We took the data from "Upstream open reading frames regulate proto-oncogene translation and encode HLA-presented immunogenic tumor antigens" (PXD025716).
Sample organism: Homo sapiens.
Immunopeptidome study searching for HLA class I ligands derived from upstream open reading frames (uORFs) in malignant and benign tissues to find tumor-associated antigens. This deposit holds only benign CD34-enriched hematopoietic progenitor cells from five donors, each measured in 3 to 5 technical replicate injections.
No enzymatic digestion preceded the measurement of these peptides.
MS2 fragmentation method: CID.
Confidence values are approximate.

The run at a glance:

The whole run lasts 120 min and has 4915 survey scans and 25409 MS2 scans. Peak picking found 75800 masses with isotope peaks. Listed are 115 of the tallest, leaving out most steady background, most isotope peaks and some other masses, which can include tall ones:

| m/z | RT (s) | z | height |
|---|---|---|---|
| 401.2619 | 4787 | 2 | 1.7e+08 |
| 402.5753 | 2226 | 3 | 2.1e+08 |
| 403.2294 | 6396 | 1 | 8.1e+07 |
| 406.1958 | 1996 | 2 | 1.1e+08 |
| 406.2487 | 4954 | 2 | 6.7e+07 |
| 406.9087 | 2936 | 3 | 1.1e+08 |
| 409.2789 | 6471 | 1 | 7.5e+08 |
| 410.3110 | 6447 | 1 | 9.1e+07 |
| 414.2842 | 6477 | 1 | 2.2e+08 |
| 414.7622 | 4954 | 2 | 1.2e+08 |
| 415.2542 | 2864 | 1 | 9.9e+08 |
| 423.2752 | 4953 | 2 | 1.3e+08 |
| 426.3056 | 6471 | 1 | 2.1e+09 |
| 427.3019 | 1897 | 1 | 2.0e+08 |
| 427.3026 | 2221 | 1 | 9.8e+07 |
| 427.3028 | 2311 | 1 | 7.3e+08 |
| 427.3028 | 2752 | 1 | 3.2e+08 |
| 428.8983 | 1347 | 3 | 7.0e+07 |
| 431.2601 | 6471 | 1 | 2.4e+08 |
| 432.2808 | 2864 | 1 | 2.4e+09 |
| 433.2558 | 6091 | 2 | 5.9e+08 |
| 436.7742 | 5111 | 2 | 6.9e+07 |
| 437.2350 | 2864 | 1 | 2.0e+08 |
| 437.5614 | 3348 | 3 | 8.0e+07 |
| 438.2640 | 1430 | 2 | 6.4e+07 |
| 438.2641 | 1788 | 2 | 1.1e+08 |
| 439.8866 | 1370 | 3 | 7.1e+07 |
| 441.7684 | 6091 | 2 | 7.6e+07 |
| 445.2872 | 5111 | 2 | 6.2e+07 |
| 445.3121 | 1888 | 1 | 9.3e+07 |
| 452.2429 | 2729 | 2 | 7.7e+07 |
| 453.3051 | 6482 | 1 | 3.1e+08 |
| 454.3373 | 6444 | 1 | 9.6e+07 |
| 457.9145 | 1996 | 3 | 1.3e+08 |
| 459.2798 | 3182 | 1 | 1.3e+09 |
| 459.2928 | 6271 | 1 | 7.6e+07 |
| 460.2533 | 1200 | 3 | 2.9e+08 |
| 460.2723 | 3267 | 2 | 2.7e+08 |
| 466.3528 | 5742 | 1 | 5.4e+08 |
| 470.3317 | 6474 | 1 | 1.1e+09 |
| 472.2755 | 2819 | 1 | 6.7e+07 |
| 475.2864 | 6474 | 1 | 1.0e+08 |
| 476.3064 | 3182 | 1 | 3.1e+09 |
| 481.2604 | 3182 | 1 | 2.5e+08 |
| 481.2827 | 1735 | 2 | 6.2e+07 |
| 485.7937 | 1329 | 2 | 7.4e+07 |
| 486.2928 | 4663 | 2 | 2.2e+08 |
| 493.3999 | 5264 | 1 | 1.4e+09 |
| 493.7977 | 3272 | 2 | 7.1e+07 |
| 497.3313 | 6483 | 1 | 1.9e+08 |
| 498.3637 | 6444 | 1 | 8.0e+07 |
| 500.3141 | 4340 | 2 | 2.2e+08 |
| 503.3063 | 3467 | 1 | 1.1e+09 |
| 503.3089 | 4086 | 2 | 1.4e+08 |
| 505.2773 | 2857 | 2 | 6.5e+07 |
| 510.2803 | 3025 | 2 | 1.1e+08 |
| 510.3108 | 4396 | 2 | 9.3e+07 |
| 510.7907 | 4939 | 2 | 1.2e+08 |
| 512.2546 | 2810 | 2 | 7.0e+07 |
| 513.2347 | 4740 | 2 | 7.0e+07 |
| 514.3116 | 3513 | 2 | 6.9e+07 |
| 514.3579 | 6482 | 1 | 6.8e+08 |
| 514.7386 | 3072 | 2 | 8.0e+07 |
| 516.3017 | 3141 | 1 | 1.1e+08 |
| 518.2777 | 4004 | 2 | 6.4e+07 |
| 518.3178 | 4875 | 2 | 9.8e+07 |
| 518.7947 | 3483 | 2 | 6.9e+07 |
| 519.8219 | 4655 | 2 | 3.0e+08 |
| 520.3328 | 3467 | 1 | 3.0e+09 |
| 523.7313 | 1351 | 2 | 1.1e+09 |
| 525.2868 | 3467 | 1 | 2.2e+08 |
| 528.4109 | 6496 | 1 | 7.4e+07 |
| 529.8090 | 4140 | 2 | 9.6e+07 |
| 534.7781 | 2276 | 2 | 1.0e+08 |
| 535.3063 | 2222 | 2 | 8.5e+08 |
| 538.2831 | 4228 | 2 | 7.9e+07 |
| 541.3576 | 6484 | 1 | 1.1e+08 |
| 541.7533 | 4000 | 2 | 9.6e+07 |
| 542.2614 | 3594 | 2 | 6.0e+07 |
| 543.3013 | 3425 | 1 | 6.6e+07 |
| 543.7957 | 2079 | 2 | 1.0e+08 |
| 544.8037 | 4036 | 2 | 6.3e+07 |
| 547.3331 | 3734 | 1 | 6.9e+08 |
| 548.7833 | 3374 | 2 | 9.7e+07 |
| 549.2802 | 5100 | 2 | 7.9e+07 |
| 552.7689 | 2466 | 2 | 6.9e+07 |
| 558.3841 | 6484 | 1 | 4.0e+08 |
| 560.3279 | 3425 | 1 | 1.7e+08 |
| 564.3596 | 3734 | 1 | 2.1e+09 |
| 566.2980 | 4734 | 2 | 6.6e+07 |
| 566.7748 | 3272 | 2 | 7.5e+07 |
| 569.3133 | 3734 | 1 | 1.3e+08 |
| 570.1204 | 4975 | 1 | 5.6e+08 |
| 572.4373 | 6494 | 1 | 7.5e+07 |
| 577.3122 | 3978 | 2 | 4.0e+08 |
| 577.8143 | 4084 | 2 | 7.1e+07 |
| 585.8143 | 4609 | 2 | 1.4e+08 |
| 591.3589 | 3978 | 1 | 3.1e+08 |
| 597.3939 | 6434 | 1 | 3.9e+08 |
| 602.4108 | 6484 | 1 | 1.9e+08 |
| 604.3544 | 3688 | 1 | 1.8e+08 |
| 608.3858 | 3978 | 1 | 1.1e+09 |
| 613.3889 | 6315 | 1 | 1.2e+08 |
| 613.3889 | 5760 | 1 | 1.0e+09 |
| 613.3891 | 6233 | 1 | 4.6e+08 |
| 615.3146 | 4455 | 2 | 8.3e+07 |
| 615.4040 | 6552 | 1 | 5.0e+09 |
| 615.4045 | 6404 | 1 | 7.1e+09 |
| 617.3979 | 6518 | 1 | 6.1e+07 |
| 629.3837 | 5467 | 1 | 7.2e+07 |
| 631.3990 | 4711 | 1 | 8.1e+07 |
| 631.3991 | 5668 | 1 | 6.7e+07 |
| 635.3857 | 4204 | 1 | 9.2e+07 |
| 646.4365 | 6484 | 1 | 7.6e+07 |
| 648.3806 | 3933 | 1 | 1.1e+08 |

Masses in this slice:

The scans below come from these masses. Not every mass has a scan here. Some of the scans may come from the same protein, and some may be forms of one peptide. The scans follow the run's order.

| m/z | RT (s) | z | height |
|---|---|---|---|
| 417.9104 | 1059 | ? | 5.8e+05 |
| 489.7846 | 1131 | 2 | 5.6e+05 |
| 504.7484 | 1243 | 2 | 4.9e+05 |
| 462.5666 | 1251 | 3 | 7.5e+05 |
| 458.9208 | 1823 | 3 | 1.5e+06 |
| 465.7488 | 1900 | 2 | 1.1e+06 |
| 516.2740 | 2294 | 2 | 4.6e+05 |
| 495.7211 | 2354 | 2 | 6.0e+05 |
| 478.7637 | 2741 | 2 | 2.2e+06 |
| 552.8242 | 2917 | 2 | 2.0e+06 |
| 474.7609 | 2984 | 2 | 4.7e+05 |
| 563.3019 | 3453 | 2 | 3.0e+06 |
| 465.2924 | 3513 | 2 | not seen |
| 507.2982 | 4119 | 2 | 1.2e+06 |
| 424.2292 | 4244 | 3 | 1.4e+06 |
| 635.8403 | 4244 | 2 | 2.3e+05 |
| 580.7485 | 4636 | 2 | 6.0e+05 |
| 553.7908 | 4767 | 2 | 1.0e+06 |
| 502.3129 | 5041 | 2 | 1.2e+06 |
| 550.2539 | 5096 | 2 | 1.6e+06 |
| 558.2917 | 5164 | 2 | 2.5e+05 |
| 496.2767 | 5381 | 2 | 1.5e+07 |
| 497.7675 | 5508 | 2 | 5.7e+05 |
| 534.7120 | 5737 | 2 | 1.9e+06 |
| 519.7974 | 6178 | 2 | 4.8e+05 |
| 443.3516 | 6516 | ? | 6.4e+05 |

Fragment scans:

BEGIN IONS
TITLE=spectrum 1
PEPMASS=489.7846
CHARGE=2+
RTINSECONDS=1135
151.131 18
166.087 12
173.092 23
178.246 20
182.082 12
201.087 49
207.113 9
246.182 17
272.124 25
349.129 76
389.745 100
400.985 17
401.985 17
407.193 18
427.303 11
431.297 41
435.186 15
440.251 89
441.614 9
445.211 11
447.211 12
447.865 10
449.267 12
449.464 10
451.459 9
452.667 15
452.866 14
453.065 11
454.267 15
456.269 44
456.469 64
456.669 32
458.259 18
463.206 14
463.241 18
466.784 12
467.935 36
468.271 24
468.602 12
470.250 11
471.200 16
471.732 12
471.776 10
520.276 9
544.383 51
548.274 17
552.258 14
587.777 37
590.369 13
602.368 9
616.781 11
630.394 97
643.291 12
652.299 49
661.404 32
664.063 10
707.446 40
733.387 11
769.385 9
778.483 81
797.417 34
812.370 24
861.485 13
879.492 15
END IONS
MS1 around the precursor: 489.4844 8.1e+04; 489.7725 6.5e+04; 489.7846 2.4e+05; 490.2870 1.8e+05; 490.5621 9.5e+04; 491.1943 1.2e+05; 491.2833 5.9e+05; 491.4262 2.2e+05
Fragment assignments: 246.182 = y2+ +KV; 431.297 = y4+ +GK; 544.383 = y5+ +L; 707.446 = y6+ +Y; 778.483 = y7+ +A; 389.745 = y7++; 454.267 = y8++ +E; 201.087 = b2+ +AE; 272.124 = b3+ +A; 435.186 = b4+ +Y; 548.274 = b5+ +L; 733.387 = b7+ +GK; 861.485 = b8+ +K; 173.092 = a2+; 407.193 = a4+; 520.276 = a5+; 427.303 = int(LGKK)
First choice: AEAYLGKKV
Match probability: 0.99
Protein: Endoplasmic reticulum chaperone BiP (HSPA5, P11021)

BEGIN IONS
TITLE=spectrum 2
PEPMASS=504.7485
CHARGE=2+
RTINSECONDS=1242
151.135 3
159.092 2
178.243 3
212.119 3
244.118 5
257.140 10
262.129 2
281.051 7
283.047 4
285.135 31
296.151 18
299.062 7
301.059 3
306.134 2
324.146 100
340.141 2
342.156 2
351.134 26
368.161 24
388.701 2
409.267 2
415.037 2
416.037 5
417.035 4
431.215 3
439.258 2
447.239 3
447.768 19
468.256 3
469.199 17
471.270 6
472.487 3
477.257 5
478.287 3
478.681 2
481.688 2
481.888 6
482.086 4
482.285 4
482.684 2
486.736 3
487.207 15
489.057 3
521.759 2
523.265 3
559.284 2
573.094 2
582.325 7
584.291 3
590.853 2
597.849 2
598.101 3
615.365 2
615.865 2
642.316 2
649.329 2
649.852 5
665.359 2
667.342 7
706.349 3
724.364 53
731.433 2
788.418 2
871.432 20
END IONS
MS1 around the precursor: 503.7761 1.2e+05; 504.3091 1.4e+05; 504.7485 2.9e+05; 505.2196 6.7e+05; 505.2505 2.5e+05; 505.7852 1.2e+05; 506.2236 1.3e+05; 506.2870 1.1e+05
Fragment assignments: 667.342 = y7+; 724.364 = y8+ +G; 871.432 = y9+ +F; 285.135 = b2+ +HF; 342.156 = b3+ +G; 584.291 = b6+ +GGK; 649.329 = y7-H2O+; 706.349 = y8-H2O+; 324.146 = b3-H2O+; 257.140 = a2+
First choice: HFGGGKTTGF
Match probability: 0.90
Protein: Small ribosomal subunit protein eS24 (RPS24, P62847)

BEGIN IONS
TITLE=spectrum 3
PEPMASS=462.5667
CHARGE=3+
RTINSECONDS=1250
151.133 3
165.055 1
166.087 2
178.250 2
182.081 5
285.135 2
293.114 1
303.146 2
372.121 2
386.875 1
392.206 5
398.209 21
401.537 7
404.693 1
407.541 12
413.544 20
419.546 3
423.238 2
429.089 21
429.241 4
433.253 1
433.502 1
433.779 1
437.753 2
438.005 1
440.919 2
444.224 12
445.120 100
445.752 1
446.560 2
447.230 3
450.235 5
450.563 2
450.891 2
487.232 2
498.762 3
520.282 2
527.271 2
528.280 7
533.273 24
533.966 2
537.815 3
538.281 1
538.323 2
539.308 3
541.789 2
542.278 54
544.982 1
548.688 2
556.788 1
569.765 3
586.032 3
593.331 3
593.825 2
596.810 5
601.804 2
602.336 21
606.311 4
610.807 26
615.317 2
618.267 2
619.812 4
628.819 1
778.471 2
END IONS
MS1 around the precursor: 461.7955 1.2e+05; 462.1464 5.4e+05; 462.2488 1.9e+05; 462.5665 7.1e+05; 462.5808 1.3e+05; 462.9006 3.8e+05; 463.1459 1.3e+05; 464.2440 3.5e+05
Fragment assignments: 166.087 = y1+ +F; 303.146 = y2+ +H; 487.232 = y4+ +PS; 618.267 = y5+ +M; 450.235 = b8++; 498.762 = b9++ +P; 542.278 = b10++ +S; 610.807 = b11++ +H; 285.135 = y2-H2O+; 533.273 = b10-H2O++; 601.804 = b11-H2O++
First choice: GRQRNGVMPSHF
Match probability: 0.90
Protein: Small ribosomal subunit protein eS19 (RPS19, P39019)

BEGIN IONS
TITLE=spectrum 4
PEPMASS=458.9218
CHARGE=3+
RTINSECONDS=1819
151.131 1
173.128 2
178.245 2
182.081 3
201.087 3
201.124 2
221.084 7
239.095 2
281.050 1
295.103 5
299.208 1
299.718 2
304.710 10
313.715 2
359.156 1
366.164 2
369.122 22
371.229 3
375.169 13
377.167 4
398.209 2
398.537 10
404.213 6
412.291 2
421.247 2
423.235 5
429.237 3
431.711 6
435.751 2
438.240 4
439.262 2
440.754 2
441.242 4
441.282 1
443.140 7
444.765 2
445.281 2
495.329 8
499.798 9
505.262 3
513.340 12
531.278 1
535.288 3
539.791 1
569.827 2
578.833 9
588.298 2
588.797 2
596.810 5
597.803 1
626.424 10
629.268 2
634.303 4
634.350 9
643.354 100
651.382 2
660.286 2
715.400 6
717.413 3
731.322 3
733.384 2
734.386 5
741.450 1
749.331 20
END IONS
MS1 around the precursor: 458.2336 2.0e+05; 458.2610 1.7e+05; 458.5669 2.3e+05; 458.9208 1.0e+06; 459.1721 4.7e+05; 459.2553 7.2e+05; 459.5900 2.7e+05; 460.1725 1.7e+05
Fragment assignments: 377.167 = y4+; 505.262 = y5+ +K; 634.303 = y6+ +E; 749.331 = y7+ +D; 375.169 = y7++; 431.711 = y8++ +I; 299.208 = b3+ +KAV; 412.291 = b4+ +L; 513.340 = b5+ +T; 626.424 = b6+ +I; 313.715 = b6++; 741.450 = b7+ +D; 371.229 = b7++; 435.751 = b8++ +E; 499.798 = b9++ +K; 578.833 = b11++ +GT; 643.354 = b12++ +E; 201.087 = y2-H2O+; 359.156 = y4-H2O+; 731.322 = y7-H2O+; 366.164 = y7-H2O++; 495.329 = b5-H2O+; 304.710 = b6-H2O++; 569.827 = b11-H2O++; 634.350 = b12-H2O++
First choice: KAVLTIDEKGTEA
Match probability: 0.98
Protein: Alpha-1-antitrypsin (SERPINA1, P01009)

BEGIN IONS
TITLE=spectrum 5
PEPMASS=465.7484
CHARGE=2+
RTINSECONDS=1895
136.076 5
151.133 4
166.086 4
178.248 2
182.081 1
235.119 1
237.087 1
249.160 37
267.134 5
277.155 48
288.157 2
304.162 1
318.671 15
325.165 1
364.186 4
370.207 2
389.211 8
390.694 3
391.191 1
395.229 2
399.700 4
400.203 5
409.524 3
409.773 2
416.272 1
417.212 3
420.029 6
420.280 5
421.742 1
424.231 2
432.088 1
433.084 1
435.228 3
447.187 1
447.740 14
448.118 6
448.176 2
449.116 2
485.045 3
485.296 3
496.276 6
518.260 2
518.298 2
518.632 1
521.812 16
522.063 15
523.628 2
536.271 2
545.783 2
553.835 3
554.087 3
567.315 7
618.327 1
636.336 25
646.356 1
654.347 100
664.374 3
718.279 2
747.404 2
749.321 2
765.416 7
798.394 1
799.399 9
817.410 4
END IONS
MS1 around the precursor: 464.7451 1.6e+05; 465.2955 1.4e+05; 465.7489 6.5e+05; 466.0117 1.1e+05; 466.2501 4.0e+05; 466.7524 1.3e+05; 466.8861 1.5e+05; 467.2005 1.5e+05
Fragment assignments: 166.086 = y1+ +F; 267.134 = y2+ +T; 395.229 = y3+ +K; 496.276 = y4+ +T; 567.315 = y5+ +A; 654.347 = y6+ +S; 817.410 = y7+ +Y; 277.155 = b2+ +IY; 364.186 = b3+ +S; 435.228 = b4+ +A; 536.271 = b5+ +T; 765.416 = b7+ +KT; 636.336 = y6-H2O+; 318.671 = y6-H2O++; 799.399 = y7-H2O+; 400.203 = y7-H2O++; 417.212 = b4-H2O+; 518.260 = b5-H2O+; 646.356 = b6-H2O+; 747.404 = b7-H2O+; 249.160 = a2+; 136.076 = imm(Y)
First choice: IYSATKTF
Match probability: 0.99
Protein: Very-long-chain 3-oxoacyl-CoA reductase (HSD17B12, Q53GQ0)

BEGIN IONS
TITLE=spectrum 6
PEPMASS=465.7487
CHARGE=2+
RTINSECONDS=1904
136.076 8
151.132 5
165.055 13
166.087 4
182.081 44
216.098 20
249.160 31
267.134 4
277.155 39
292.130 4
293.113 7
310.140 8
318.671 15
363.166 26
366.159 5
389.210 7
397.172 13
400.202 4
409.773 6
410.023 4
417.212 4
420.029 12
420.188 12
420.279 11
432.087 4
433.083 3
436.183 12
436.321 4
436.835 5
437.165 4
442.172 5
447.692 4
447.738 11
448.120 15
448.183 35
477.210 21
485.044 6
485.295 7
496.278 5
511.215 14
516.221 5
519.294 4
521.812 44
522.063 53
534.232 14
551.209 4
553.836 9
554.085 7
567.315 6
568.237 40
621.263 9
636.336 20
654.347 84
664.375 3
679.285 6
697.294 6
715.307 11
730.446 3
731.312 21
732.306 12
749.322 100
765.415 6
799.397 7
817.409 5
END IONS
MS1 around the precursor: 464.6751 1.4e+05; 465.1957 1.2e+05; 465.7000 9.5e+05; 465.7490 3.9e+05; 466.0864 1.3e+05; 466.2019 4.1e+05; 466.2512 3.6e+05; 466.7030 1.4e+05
Same precursor as scan 5 and at about the same time. Recurring here: that scan's b2+, b7+, y1+, y2+, y4+, y5+, y6+ and y7+.
Fragment assignments: 166.087 = y1+ +F; 267.134 = y2+ +T; 496.278 = y4+ +TK; 567.315 = y5+ +A; 654.347 = y6+ +S; 817.409 = y7+ +Y; 277.155 = b2+ +IY; 664.375 = b6+; 765.415 = b7+ +T; 636.336 = y6-H2O+; 318.671 = y6-H2O++; 799.397 = y7-H2O+; 400.202 = y7-H2O++; 417.212 = b4-H2O+; 249.160 = a2+; 136.076 = imm(Y)
First choice: IYSATKTF
Match probability: 0.99
Protein: Very-long-chain 3-oxoacyl-CoA reductase (HSD17B12, Q53GQ0)
Likely co-fragmented peptide: SQFGGGSQY (2+), giving 182.081 = y1+; 216.098 = b2+; 310.140 = y2+; 363.166 = b3+; 397.172 = y3+; 420.188 = b4+; 477.210 = b5+; 511.215 = y5+; 534.232 = b6+; 568.237 = y6+; 621.263 = b7+; 715.307 = y7+; 749.322 = b8+

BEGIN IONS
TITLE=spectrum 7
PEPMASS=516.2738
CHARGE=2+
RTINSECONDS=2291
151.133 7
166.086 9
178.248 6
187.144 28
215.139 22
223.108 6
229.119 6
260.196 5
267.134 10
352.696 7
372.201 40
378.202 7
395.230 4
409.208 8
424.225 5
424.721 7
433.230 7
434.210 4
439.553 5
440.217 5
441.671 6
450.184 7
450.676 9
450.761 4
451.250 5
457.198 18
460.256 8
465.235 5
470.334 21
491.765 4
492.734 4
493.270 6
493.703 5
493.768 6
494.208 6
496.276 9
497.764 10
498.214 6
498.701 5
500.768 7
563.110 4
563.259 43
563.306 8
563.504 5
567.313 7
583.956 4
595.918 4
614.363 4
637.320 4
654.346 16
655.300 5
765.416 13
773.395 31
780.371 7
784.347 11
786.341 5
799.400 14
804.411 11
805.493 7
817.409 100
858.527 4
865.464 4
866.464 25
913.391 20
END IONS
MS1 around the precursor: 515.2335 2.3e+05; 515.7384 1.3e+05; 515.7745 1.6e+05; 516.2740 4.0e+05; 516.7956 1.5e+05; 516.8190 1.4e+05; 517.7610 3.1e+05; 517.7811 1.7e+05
Against scan 6, the neutral mass is about 101.05 Da heavier. Recurring here: that scan's y1+, y2+, y4+, y5+, y6+ and y7+. Shifted by that mass: that scan's b2+ to 378.202 (b3+ here), b6+ to 765.416 (b7+ here), b7+ to 866.464 (b8+ here).
Fragment assignments: 166.086 = y1+ +F; 267.134 = y2+ +T; 395.230 = y3+ +K; 496.276 = y4+ +T; 567.313 = y5+ +A; 654.346 = y6+ +S; 817.409 = y7+ +Y; 409.208 = y7++; 215.139 = b2+ +TI; 378.202 = b3+ +Y; 465.235 = b4+ +S; 637.320 = b6+ +AT; 765.416 = b7+ +K; 866.464 = b8+ +T; 799.400 = y7-H2O+; 187.144 = a2+
First choice: TIYSATKTF
Match probability: 0.99
Protein: Very-long-chain 3-oxoacyl-CoA reductase (HSD17B12, Q53GQ0)

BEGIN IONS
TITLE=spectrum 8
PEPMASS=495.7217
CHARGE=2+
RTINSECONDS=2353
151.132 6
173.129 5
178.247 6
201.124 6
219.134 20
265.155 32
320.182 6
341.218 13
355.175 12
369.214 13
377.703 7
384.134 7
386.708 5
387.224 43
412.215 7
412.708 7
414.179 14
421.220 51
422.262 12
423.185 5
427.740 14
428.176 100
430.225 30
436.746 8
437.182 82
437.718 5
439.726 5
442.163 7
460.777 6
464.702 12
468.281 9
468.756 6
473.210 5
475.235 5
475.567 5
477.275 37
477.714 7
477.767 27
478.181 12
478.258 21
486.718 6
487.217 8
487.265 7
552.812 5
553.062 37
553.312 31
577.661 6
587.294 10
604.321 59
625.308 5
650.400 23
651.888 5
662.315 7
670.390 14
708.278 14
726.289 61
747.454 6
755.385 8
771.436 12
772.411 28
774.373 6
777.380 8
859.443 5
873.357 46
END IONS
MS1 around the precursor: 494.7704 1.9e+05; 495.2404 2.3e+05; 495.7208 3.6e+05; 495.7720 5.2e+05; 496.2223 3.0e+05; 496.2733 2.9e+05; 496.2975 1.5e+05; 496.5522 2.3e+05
Fragment assignments: 265.155 = y2+ +FV; 384.134 = b3+ +HMD; 726.289 = b7+; 873.357 = b8+ +F; 437.182 = b8++; 708.278 = b7-H2O+; 428.176 = b8-H2O++; 486.718 = parent-H2O++
First choice: HMDPSGTFV
Match probability: 0.90
Protein: Proteasome subunit alpha type-5 (PSMA5, P28066)

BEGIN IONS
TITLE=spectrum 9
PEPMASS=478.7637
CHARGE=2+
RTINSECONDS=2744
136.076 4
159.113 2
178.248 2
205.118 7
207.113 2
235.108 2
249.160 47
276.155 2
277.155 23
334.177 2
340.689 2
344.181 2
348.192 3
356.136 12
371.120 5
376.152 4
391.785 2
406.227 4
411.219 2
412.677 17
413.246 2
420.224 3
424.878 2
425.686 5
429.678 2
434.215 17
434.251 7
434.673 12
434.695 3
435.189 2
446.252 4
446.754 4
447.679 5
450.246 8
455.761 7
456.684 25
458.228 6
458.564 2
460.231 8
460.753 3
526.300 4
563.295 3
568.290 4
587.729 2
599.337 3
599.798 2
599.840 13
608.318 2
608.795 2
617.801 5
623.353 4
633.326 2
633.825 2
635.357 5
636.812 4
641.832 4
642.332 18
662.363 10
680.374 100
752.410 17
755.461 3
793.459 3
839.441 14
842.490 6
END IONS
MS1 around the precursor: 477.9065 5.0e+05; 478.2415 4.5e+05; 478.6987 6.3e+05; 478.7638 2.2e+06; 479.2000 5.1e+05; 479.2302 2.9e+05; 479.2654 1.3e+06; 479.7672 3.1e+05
Fragment assignments: 205.118 = y2+ +SV; 276.155 = y3+ +A; 526.300 = y5+ +HI; 623.353 = y6+ +P; 680.374 = y7+ +G; 340.689 = y7++; 793.459 = y8+ +L; 277.155 = b2+ +YL; 334.177 = b3+ +G; 568.290 = b5+ +PH; 752.410 = b7+ +IA; 839.441 = b8+ +S; 420.224 = b8++; 662.363 = y7-H2O+; 411.219 = b8-H2O++; 249.160 = a2+; 136.076 = imm(Y)
First choice: YLGPHIASV
Match probability: 0.99
Protein: Vacuole membrane protein 1 (VMP1, Q96GC9)

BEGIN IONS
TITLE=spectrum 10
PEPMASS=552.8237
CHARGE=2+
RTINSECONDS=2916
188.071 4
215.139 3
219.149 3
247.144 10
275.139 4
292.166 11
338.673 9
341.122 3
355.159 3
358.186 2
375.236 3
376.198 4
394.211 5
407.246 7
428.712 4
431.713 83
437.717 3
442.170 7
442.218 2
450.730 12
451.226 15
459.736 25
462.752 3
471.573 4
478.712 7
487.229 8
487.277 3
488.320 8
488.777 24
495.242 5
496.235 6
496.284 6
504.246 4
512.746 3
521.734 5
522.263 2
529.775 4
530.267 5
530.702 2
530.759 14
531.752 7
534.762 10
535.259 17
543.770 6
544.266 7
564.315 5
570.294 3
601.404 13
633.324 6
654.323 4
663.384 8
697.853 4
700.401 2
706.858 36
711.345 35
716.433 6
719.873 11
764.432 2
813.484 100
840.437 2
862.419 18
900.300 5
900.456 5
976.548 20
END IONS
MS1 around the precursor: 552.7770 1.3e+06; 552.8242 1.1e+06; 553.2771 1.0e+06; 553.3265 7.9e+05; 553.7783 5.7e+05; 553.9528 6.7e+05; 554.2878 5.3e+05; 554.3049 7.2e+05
Fragment assignments: 375.236 = y3+ +SRI; 488.320 = y4+ +I; 601.404 = y5+ +I; 716.433 = y6+ +D; 813.484 = y7+ +P; 407.246 = y7++; 976.548 = y8+ +Y; 488.777 = y8++; 292.166 = b2+ +KY; 504.246 = b4+ +PD; 487.277 = b8++; 275.139 = b2-NH3+
First choice: KYPDIISRI
Match probability: 0.99
Protein: DNA ligase 1 (LIG1, P18858)

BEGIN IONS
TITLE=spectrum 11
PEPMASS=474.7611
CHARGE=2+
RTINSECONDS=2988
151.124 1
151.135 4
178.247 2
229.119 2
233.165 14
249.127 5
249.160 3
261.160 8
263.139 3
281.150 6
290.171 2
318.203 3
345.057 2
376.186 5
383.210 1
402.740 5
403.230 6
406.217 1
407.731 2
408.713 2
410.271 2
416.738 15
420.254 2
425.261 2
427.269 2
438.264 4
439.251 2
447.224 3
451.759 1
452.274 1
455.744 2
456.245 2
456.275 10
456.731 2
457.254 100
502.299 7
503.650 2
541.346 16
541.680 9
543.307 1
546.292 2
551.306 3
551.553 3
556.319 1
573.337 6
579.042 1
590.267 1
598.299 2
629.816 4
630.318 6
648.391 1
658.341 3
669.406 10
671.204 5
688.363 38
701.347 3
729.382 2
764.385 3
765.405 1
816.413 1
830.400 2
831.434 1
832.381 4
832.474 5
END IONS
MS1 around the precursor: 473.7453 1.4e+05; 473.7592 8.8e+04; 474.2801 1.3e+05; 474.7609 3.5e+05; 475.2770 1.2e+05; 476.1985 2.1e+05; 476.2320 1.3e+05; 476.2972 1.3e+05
Fragment assignments: 403.230 = y3+ +REV; 502.299 = y4+ +V; 573.337 = y5+ +A; 688.363 = y6+ +D; 261.160 = b2+ +FL; 376.186 = b3+ +D; 447.224 = b4+ +A; 546.292 = b5+ +V; 831.434 = b7+ +RE; 229.119 = y2-H2O+; 233.165 = a2+
First choice: FLDAVREV
Match probability: 0.99
Protein: B-cell receptor-associated protein 29 (BCAP29, Q9UHQ4)

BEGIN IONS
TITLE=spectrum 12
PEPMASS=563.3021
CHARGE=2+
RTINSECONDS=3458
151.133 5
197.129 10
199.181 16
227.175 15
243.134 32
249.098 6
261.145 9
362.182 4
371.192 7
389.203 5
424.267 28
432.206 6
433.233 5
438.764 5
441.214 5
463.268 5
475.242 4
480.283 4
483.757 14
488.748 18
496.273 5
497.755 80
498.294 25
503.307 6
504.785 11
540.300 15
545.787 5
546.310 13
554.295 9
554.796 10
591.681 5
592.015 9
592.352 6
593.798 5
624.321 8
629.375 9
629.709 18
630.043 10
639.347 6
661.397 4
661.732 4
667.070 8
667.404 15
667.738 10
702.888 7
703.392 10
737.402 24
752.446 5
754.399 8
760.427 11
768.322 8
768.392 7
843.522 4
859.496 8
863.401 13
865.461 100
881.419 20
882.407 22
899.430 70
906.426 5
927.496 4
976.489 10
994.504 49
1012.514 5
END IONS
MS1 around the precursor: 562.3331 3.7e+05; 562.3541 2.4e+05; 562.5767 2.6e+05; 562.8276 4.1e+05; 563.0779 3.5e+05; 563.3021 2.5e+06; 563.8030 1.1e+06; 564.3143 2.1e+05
Fragment assignments: 261.145 = y2+ +EI; 389.203 = y3+ +Q; 639.347 = y5+ +HI; 768.392 = y6+ +E; 899.430 = y7+ +M; 1012.514 = y8+ +L; 227.175 = b2+ +LL; 624.321 = b5+ +MEH; 737.402 = b6+ +I; 865.461 = b7+ +Q; 433.233 = b7++; 994.504 = b8+ +E; 497.755 = b8++; 243.134 = y2-H2O+; 371.192 = y3-H2O+; 881.419 = y7-H2O+; 882.407 = y7-NH3+; 441.214 = y7-H2O++; 976.489 = b8-H2O+; 488.748 = b8-H2O++; 199.181 = a2+; 554.295 = parent-H2O++; 554.796 = parent-H2O++ M+1
First choice: LLMEHIQEI
Match probability: 0.99
Protein: CDK5 regulatory subunit-associated protein 2 (CDK5RAP2, Q96SN8)

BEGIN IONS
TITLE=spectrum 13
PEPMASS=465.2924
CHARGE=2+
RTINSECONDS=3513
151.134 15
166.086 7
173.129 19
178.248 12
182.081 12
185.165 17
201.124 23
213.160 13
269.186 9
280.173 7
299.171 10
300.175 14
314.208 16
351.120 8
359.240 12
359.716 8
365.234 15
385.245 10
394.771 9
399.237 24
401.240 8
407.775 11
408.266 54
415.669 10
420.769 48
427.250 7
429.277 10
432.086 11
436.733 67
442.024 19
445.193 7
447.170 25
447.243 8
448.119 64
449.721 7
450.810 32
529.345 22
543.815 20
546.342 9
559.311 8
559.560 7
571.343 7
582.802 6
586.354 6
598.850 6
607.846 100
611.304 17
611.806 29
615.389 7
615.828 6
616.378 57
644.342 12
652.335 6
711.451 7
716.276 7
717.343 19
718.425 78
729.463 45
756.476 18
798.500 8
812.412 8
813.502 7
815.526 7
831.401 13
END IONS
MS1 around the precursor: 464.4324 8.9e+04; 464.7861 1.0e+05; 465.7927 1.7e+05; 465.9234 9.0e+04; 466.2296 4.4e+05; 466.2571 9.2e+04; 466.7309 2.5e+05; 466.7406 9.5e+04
Fragment assignments: 359.240 = y3+ +IRA; 529.345 = y5+ +GI; 616.378 = y6+ +S; 729.463 = y7+ +I; 365.234 = y7++; 201.124 = b2+ +SL; 314.208 = b3+ +I; 401.240 = b4+ +S; 571.343 = b6+ +GI; 420.769 = b8++ +IR; 711.451 = y7-H2O+; 173.129 = a2+
First choice: SLISGIIRA
Match probability: 0.99
Protein: mRNA export factor GLE1 (GLE1, Q53GS7)

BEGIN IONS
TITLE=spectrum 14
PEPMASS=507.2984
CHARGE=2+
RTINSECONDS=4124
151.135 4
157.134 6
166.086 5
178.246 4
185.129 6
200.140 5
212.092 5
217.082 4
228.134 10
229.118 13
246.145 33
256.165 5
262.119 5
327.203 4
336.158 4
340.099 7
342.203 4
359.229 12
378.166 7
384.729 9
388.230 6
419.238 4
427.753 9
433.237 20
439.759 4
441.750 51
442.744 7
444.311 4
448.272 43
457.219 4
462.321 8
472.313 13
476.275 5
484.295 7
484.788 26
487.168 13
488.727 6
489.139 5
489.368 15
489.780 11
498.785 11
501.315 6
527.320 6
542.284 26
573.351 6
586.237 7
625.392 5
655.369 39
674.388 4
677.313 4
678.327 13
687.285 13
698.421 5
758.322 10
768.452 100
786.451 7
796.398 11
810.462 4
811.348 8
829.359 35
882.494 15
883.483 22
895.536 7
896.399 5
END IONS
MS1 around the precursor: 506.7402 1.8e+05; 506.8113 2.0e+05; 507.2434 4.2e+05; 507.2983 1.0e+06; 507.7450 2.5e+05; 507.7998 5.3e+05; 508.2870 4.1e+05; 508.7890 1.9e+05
Fragment assignments: 246.145 = y2+ +NL; 359.229 = y3+ +L; 472.313 = y4+ +L; 786.451 = y7+ +AGW; 542.284 = b5+; 655.369 = b6+ +L; 768.452 = b7+ +L; 384.729 = b7++; 882.494 = b8+ +N; 441.750 = b8++; 228.134 = y2-H2O+; 229.118 = y2-NH3+; 342.203 = y3-NH3+; 433.237 = b8-NH3++; 498.785 = parent-NH3++
First choice: ARAGWLLNL
Match probability: 0.99
Protein: Megakaryocyte-associated tyrosine-protein kinase (MATK, P42679)

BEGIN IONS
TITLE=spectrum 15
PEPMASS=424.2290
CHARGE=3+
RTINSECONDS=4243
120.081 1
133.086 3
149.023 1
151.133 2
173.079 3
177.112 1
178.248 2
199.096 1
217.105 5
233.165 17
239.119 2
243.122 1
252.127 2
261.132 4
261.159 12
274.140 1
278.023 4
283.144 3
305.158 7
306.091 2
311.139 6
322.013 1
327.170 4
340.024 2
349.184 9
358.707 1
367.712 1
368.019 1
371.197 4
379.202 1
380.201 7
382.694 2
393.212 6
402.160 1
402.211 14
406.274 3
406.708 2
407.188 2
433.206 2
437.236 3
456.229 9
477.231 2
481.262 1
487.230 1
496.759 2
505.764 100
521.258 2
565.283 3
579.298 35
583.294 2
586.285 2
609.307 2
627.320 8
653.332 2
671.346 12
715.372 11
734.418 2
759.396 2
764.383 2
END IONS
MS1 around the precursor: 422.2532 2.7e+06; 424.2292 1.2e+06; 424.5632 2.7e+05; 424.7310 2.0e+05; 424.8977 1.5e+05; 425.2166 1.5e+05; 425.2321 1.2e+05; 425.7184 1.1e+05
Fragment assignments: 764.383 = y6+; 382.694 = y6++; 456.229 = y7++ +F; 505.764 = y8++ +V; 579.298 = y9++ +F; 261.159 = b2+ +IF; 496.759 = y8-H2O++; 233.165 = a2+; 120.081 = imm(F)
First choice: IFVFGFRTHF
Match probability: 0.90
Protein: Small ribosomal subunit protein eS24 (RPS24, P62847)

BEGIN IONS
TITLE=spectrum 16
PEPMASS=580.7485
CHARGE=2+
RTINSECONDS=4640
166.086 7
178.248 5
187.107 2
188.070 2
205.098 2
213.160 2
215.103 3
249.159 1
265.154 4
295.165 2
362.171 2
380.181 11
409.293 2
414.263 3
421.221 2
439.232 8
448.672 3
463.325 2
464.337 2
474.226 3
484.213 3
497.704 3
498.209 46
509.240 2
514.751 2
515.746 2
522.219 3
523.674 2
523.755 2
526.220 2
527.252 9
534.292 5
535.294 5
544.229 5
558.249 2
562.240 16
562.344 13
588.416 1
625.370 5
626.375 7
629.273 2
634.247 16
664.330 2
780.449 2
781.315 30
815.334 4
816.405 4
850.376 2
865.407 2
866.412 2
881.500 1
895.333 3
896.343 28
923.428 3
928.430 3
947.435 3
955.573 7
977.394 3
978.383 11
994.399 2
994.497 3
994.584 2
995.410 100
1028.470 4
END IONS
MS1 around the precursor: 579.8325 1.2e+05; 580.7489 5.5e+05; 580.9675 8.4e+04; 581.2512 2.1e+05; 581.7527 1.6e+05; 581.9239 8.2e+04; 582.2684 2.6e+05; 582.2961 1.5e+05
Fragment assignments: 166.086 = y1+ +F; 265.154 = y2+ +V; 380.181 = y3+ +D; 527.252 = y4+ +F; 634.247 = b5+; 781.315 = b6+ +F; 896.343 = b7+ +D; 995.410 = b8+ +V; 362.171 = y3-H2O+; 509.240 = y4-H2O+; 977.394 = b8-H2O+; 978.383 = b8-NH3+; 187.107 = int(DV-CO); 215.103 = int(DV)
First choice: FQNDEFDVF
Match probability: 0.99
Protein: Activating signal cointegrator 1 complex subunit 2 (ASCC2, Q9H1I8)

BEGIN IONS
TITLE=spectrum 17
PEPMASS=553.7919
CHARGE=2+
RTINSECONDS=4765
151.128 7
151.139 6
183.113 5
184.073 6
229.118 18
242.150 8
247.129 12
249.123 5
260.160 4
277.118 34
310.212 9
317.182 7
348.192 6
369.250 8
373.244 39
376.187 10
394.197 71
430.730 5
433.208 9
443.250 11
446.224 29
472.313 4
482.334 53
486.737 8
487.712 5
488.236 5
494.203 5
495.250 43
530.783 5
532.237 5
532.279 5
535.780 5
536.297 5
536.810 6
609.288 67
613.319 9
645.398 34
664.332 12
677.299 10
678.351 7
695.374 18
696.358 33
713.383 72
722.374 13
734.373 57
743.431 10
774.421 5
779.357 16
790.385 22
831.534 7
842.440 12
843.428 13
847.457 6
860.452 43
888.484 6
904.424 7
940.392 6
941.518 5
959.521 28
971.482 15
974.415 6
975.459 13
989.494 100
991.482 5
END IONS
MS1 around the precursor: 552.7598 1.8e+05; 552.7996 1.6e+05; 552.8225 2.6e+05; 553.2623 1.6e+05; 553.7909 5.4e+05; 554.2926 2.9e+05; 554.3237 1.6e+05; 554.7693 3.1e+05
Fragment assignments: 247.129 = y2+ +EV; 394.197 = y3+ +F; 664.332 = y6+ +NGV; 779.357 = y7+ +D; 443.250 = b4+; 713.383 = b7+ +NGV; 860.452 = b8+ +F; 989.494 = b9+ +E; 229.118 = y2-H2O+; 376.187 = y3-H2O+; 532.279 = y5-H2O+; 310.212 = b3-H2O+; 695.374 = b7-H2O+; 696.358 = b7-NH3+; 842.440 = b8-H2O+; 843.428 = b8-NH3+; 971.482 = b9-H2O+; 249.123 = int(FE-CO); 277.118 = int(FE); 433.208 = int(GVFE)
First choice: LTIDNGVFEV
Match probability: 0.99
Protein: Endoplasmic reticulum chaperone BiP (HSPA5, P11021)

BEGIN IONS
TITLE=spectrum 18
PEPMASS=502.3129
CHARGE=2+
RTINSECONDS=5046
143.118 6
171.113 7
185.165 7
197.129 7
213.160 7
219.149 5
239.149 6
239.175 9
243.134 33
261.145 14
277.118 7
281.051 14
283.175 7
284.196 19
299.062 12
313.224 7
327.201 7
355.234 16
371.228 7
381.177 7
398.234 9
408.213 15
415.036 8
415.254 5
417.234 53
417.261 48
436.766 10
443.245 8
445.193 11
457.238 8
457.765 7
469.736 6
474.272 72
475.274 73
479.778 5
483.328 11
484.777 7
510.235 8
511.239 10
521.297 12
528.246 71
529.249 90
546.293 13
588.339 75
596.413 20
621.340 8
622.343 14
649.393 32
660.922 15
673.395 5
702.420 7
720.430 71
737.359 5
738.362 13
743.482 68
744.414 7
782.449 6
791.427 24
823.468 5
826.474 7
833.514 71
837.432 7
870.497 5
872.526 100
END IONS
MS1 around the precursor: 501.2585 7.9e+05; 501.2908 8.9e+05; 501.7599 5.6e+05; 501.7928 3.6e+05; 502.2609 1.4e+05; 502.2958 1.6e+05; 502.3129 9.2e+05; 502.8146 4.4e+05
Fragment assignments: 261.145 = y2+ +EL; 408.213 = y3+ +F; 521.297 = y4+ +I; 649.393 = y5+ +K; 720.430 = y6+ +A; 833.514 = y7+ +L; 417.261 = y7++; 171.113 = b2+ +GL; 284.196 = b3+ +L; 355.234 = b4+ +A; 483.328 = b5+ +K; 596.413 = b6+ +I; 743.482 = b7+ +F; 872.526 = b8+ +E; 436.766 = b8++; 243.134 = y2-H2O+; 702.420 = y6-H2O+; 143.118 = a2+; 277.118 = int(FE); 313.224 = int(LAK)
First choice: GLLAKIFEL
Match probability: 0.99
Protein: Centrosomal protein of 55 kDa (CEP55, Q53EZ4)
Likely co-fragmented peptide: VFAGVFNTF (2+), giving 381.177 = y3+; 474.272 = b5+; 528.246 = y4+; 621.340 = b6+

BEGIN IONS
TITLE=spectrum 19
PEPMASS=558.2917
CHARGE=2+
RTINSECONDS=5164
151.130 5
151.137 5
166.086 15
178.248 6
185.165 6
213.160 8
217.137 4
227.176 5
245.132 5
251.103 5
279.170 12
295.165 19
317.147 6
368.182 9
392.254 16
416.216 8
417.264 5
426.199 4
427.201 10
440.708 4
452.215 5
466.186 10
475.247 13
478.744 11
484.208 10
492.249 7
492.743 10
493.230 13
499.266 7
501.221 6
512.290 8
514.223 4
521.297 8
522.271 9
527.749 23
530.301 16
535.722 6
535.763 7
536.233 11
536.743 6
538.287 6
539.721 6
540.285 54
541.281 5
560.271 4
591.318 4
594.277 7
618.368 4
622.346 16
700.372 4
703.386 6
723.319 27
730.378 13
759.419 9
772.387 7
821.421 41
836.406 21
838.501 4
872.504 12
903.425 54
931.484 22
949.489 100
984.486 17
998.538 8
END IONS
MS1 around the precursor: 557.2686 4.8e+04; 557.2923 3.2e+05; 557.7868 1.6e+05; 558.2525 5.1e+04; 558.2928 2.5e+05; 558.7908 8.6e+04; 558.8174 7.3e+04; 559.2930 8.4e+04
Fragment assignments: 295.165 = y2+ +YL; 759.419 = y6+; 821.421 = b7+; 984.486 = b8+ +Y
First choice: IENFLGFYL
Match probability: 0.40
Alternatives: LVMAYGTTIF (0.10)
The fragments do not clearly separate these candidates.
Protein: Oxygen-regulated protein 1 (RP1, P56715), if the peptide is right
Likely co-fragmented peptide: SYIETELIF (2+), giving 166.086 = y1+; 251.103 = b2+; 279.170 = y2+; 392.254 = y3+; 493.230 = b4+; 521.297 = y4+; 594.277 = b5+; 622.346 = y5+; 723.319 = b6+; 836.406 = b7+; 949.489 = b8+

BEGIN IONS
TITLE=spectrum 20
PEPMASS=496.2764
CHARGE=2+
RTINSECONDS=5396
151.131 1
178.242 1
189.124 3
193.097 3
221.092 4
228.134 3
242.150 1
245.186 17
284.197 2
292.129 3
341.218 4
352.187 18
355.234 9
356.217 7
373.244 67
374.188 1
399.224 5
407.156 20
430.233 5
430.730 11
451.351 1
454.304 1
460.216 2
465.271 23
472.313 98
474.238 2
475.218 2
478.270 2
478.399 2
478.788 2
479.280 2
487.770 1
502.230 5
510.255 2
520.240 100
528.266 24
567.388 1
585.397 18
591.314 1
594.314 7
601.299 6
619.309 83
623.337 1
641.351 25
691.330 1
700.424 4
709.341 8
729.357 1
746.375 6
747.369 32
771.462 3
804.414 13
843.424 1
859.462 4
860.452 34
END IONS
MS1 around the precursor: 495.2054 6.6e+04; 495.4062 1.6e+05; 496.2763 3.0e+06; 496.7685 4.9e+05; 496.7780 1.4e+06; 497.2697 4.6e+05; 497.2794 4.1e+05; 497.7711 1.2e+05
Fragment assignments: 245.186 = y2+ +LL; 373.244 = y3+ +Q; 472.313 = y4+ +V; 585.397 = y5+ +I; 700.424 = y6+ +D; 771.462 = y7+ +A; 221.092 = b2+ +GY; 292.129 = b3+ +A; 407.156 = b4+ +D; 520.240 = b5+ +I; 619.309 = b6+ +V; 747.369 = b7+ +Q; 860.452 = b8+ +L; 355.234 = y3-H2O+; 356.217 = y3-NH3+; 454.304 = y4-H2O+; 502.230 = b5-H2O+; 601.299 = b6-H2O+; 729.357 = b7-H2O+; 843.424 = b8-NH3+; 193.097 = a2+; 591.314 = a6+; 228.134 = int(VQ); 242.150 = int(QL); 341.218 = int(IVQ)
First choice: GYADIVQLL
Match probability: 0.99
Protein: Osteoclast-stimulating factor 1 (OSTF1, Q92882)
Likely co-fragmented peptide: GLIDEIYGI (2+), giving 189.124 = y2+; 284.197 = b3+; 352.187 = y3+; 399.224 = b4+; 465.271 = y4+; 528.266 = b5+; 594.314 = y5+; 641.351 = b6+; 709.341 = y6+; 804.414 = b7+

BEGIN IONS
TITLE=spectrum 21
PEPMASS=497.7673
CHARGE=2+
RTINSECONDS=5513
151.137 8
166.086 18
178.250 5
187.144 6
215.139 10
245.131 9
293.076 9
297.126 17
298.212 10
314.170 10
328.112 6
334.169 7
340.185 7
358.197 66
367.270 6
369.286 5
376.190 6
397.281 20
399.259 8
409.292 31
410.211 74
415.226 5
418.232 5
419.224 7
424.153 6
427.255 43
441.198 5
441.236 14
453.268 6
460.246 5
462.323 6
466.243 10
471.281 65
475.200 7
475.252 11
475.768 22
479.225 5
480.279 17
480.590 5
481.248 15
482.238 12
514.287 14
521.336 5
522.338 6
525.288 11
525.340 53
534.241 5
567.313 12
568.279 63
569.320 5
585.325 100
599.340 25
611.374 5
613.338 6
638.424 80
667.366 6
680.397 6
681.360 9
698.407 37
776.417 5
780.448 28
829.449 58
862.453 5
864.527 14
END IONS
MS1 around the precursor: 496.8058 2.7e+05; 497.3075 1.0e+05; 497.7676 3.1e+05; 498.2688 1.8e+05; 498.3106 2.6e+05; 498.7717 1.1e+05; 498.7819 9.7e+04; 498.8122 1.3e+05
Fragment assignments: 166.086 = y1+ +F; 297.126 = y2+ +M; 410.211 = y3+ +L; 481.248 = y4+ +A; 568.279 = y5+ +S; 681.360 = y6+ +I; 314.170 = b3+ +AEI; 427.255 = b4+ +I; 514.287 = b5+ +S; 585.325 = b6+ +A; 698.407 = b7+ +L; 829.449 = b8+ +M; 567.313 = b6-H2O+; 680.397 = b7-H2O+; 399.259 = a4+; 245.131 = int(LM)
First choice: AEIISALMF
Match probability: 0.99
Protein: Protein kinase C eta type (PRKCH, P24723)

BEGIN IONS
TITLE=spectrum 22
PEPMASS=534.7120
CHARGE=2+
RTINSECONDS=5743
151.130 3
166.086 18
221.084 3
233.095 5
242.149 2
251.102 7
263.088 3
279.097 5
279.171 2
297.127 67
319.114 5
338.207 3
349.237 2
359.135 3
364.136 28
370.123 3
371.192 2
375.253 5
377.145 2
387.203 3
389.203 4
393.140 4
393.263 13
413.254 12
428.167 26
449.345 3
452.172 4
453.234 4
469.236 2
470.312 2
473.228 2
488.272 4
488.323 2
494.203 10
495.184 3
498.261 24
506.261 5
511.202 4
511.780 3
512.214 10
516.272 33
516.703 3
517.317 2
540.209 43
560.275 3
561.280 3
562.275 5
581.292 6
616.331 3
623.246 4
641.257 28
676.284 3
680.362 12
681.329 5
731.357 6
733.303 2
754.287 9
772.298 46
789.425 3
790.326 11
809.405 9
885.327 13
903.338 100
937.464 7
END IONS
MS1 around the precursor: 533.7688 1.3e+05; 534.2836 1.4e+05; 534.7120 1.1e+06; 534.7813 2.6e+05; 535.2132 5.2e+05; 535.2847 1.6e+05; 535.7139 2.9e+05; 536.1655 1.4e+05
Fragment assignments: 166.086 = y1+ +F; 297.127 = y2+ +M; 428.167 = y3+ +M; 676.284 = y5+ +FT; 733.303 = y6+ +G; 790.326 = y7+ +G; 279.097 = b2+ +DY; 393.140 = b4+ +GG; 540.209 = b5+ +F; 641.257 = b6+ +T; 772.298 = b7+ +M; 903.338 = b8+ +M; 511.202 = y4-H2O+; 623.246 = b6-H2O+; 754.287 = b7-H2O+; 885.327 = b8-H2O+; 251.102 = a2+; 512.214 = a5+; 233.095 = int(TM); 263.088 = int(MM); 364.136 = int(TMM)
First choice: DYGGFTMMF
Match probability: 0.99
Protein: Heterogeneous nuclear ribonucleoprotein K (HNRNPK, P61978)

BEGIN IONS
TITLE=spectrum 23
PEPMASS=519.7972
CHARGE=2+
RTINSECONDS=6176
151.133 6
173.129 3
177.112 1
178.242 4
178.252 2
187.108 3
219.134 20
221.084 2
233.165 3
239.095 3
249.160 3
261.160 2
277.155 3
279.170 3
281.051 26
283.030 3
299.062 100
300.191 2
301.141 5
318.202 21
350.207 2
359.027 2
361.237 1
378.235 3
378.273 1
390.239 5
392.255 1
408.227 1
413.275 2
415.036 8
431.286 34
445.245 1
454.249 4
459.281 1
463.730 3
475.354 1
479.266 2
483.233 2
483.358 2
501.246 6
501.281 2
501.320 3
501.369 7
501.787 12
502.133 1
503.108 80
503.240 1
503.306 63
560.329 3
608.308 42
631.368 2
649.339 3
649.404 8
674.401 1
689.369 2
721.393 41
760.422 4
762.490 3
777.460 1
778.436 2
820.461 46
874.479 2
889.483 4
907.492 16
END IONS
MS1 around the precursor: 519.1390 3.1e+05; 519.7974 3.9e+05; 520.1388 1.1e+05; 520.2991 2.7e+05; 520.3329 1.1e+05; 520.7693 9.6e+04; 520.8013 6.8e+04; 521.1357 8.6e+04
Fragment assignments: 219.134 = y2+ +SI; 318.202 = y3+ +V; 431.286 = y4+ +I; 560.329 = y5+ +E; 631.368 = y6+ +A; 778.436 = y7+ +F; 261.160 = b2+ +FL; 408.227 = b3+ +F; 479.266 = b4+ +A; 608.308 = b5+ +E; 721.393 = b6+ +I; 820.461 = b7+ +V; 907.492 = b8+ +S; 300.191 = y3-H2O+; 413.275 = y4-H2O+; 760.422 = y7-H2O+; 889.483 = b8-H2O+; 233.165 = a2+
First choice: FLFAEIVSI
Match probability: 0.99
Protein: T-cell surface glycoprotein CD3 gamma chain (CD3G, P09693)

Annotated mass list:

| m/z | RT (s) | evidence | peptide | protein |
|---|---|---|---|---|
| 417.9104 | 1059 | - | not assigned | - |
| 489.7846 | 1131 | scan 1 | AEAYLGKKV | HSPA5 |
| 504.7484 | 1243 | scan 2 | HFGGGKTTGF | RPS24 |
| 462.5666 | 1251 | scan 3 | GRQRNGVMPSHF | RPS19 |
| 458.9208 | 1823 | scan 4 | KAVLTIDEKGTEA | SERPINA1 |
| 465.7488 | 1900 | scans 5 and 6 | IYSATKTF | HSD17B12 |
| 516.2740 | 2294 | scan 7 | TIYSATKTF | HSD17B12 |
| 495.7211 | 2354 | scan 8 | HMDPSGTFV | PSMA5 |
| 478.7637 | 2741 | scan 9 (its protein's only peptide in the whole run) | YLGPHIASV | VMP1 (rests on one peptide) |
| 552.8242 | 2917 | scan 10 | KYPDIISRI | LIG1 |
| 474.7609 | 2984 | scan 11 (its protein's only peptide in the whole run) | FLDAVREV | BCAP29 (rests on one peptide) |
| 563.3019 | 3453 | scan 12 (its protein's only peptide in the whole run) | LLMEHIQEI | CDK5RAP2 (rests on one peptide) |
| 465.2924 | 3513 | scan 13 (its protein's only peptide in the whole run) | SLISGIIRA | GLE1 (rests on one peptide) |
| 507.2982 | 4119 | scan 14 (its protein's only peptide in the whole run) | ARAGWLLNL | MATK (rests on one peptide) |
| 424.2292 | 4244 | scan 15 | IFVFGFRTHF | RPS24 |
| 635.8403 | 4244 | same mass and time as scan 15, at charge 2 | IFVFGFRTHF | RPS24 |
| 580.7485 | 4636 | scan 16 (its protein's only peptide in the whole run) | FQNDEFDVF | ASCC2 (rests on one peptide) |
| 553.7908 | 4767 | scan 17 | LTIDNGVFEV | HSPA5 |
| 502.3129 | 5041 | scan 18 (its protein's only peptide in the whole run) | GLLAKIFEL | CEP55 (rests on one peptide) |
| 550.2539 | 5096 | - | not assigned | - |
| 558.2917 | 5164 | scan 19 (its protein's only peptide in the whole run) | IENFLGFYL (only a guess) | RP1, if the peptide is right (rests on one peptide) |
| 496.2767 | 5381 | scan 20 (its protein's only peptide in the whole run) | GYADIVQLL | OSTF1 (rests on one peptide) |
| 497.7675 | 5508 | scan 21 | AEIISALMF | PRKCH |
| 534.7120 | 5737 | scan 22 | DYGGFTMMF | HNRNPK |
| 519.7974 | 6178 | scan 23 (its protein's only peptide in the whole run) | FLFAEIVSI | CD3G (rests on one peptide) |
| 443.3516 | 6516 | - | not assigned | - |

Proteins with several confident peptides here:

- Scans 1 and 17: 2 peptides of Endoplasmic reticulum chaperone BiP (HSPA5, P11021). These scans cover residues 157-165 and 235-244 of its 654 residues.
- Scans 2 and 15: 2 peptides of Small ribosomal subunit protein eS24 (RPS24, P62847). These scans cover residues 55-72 of its 133 residues.
- Scans 5, 6 and 7: 2 peptides of Very-long-chain 3-oxoacyl-CoA reductase (HSD17B12, Q53GQ0). These scans cover residues 200-208 of its 312 residues.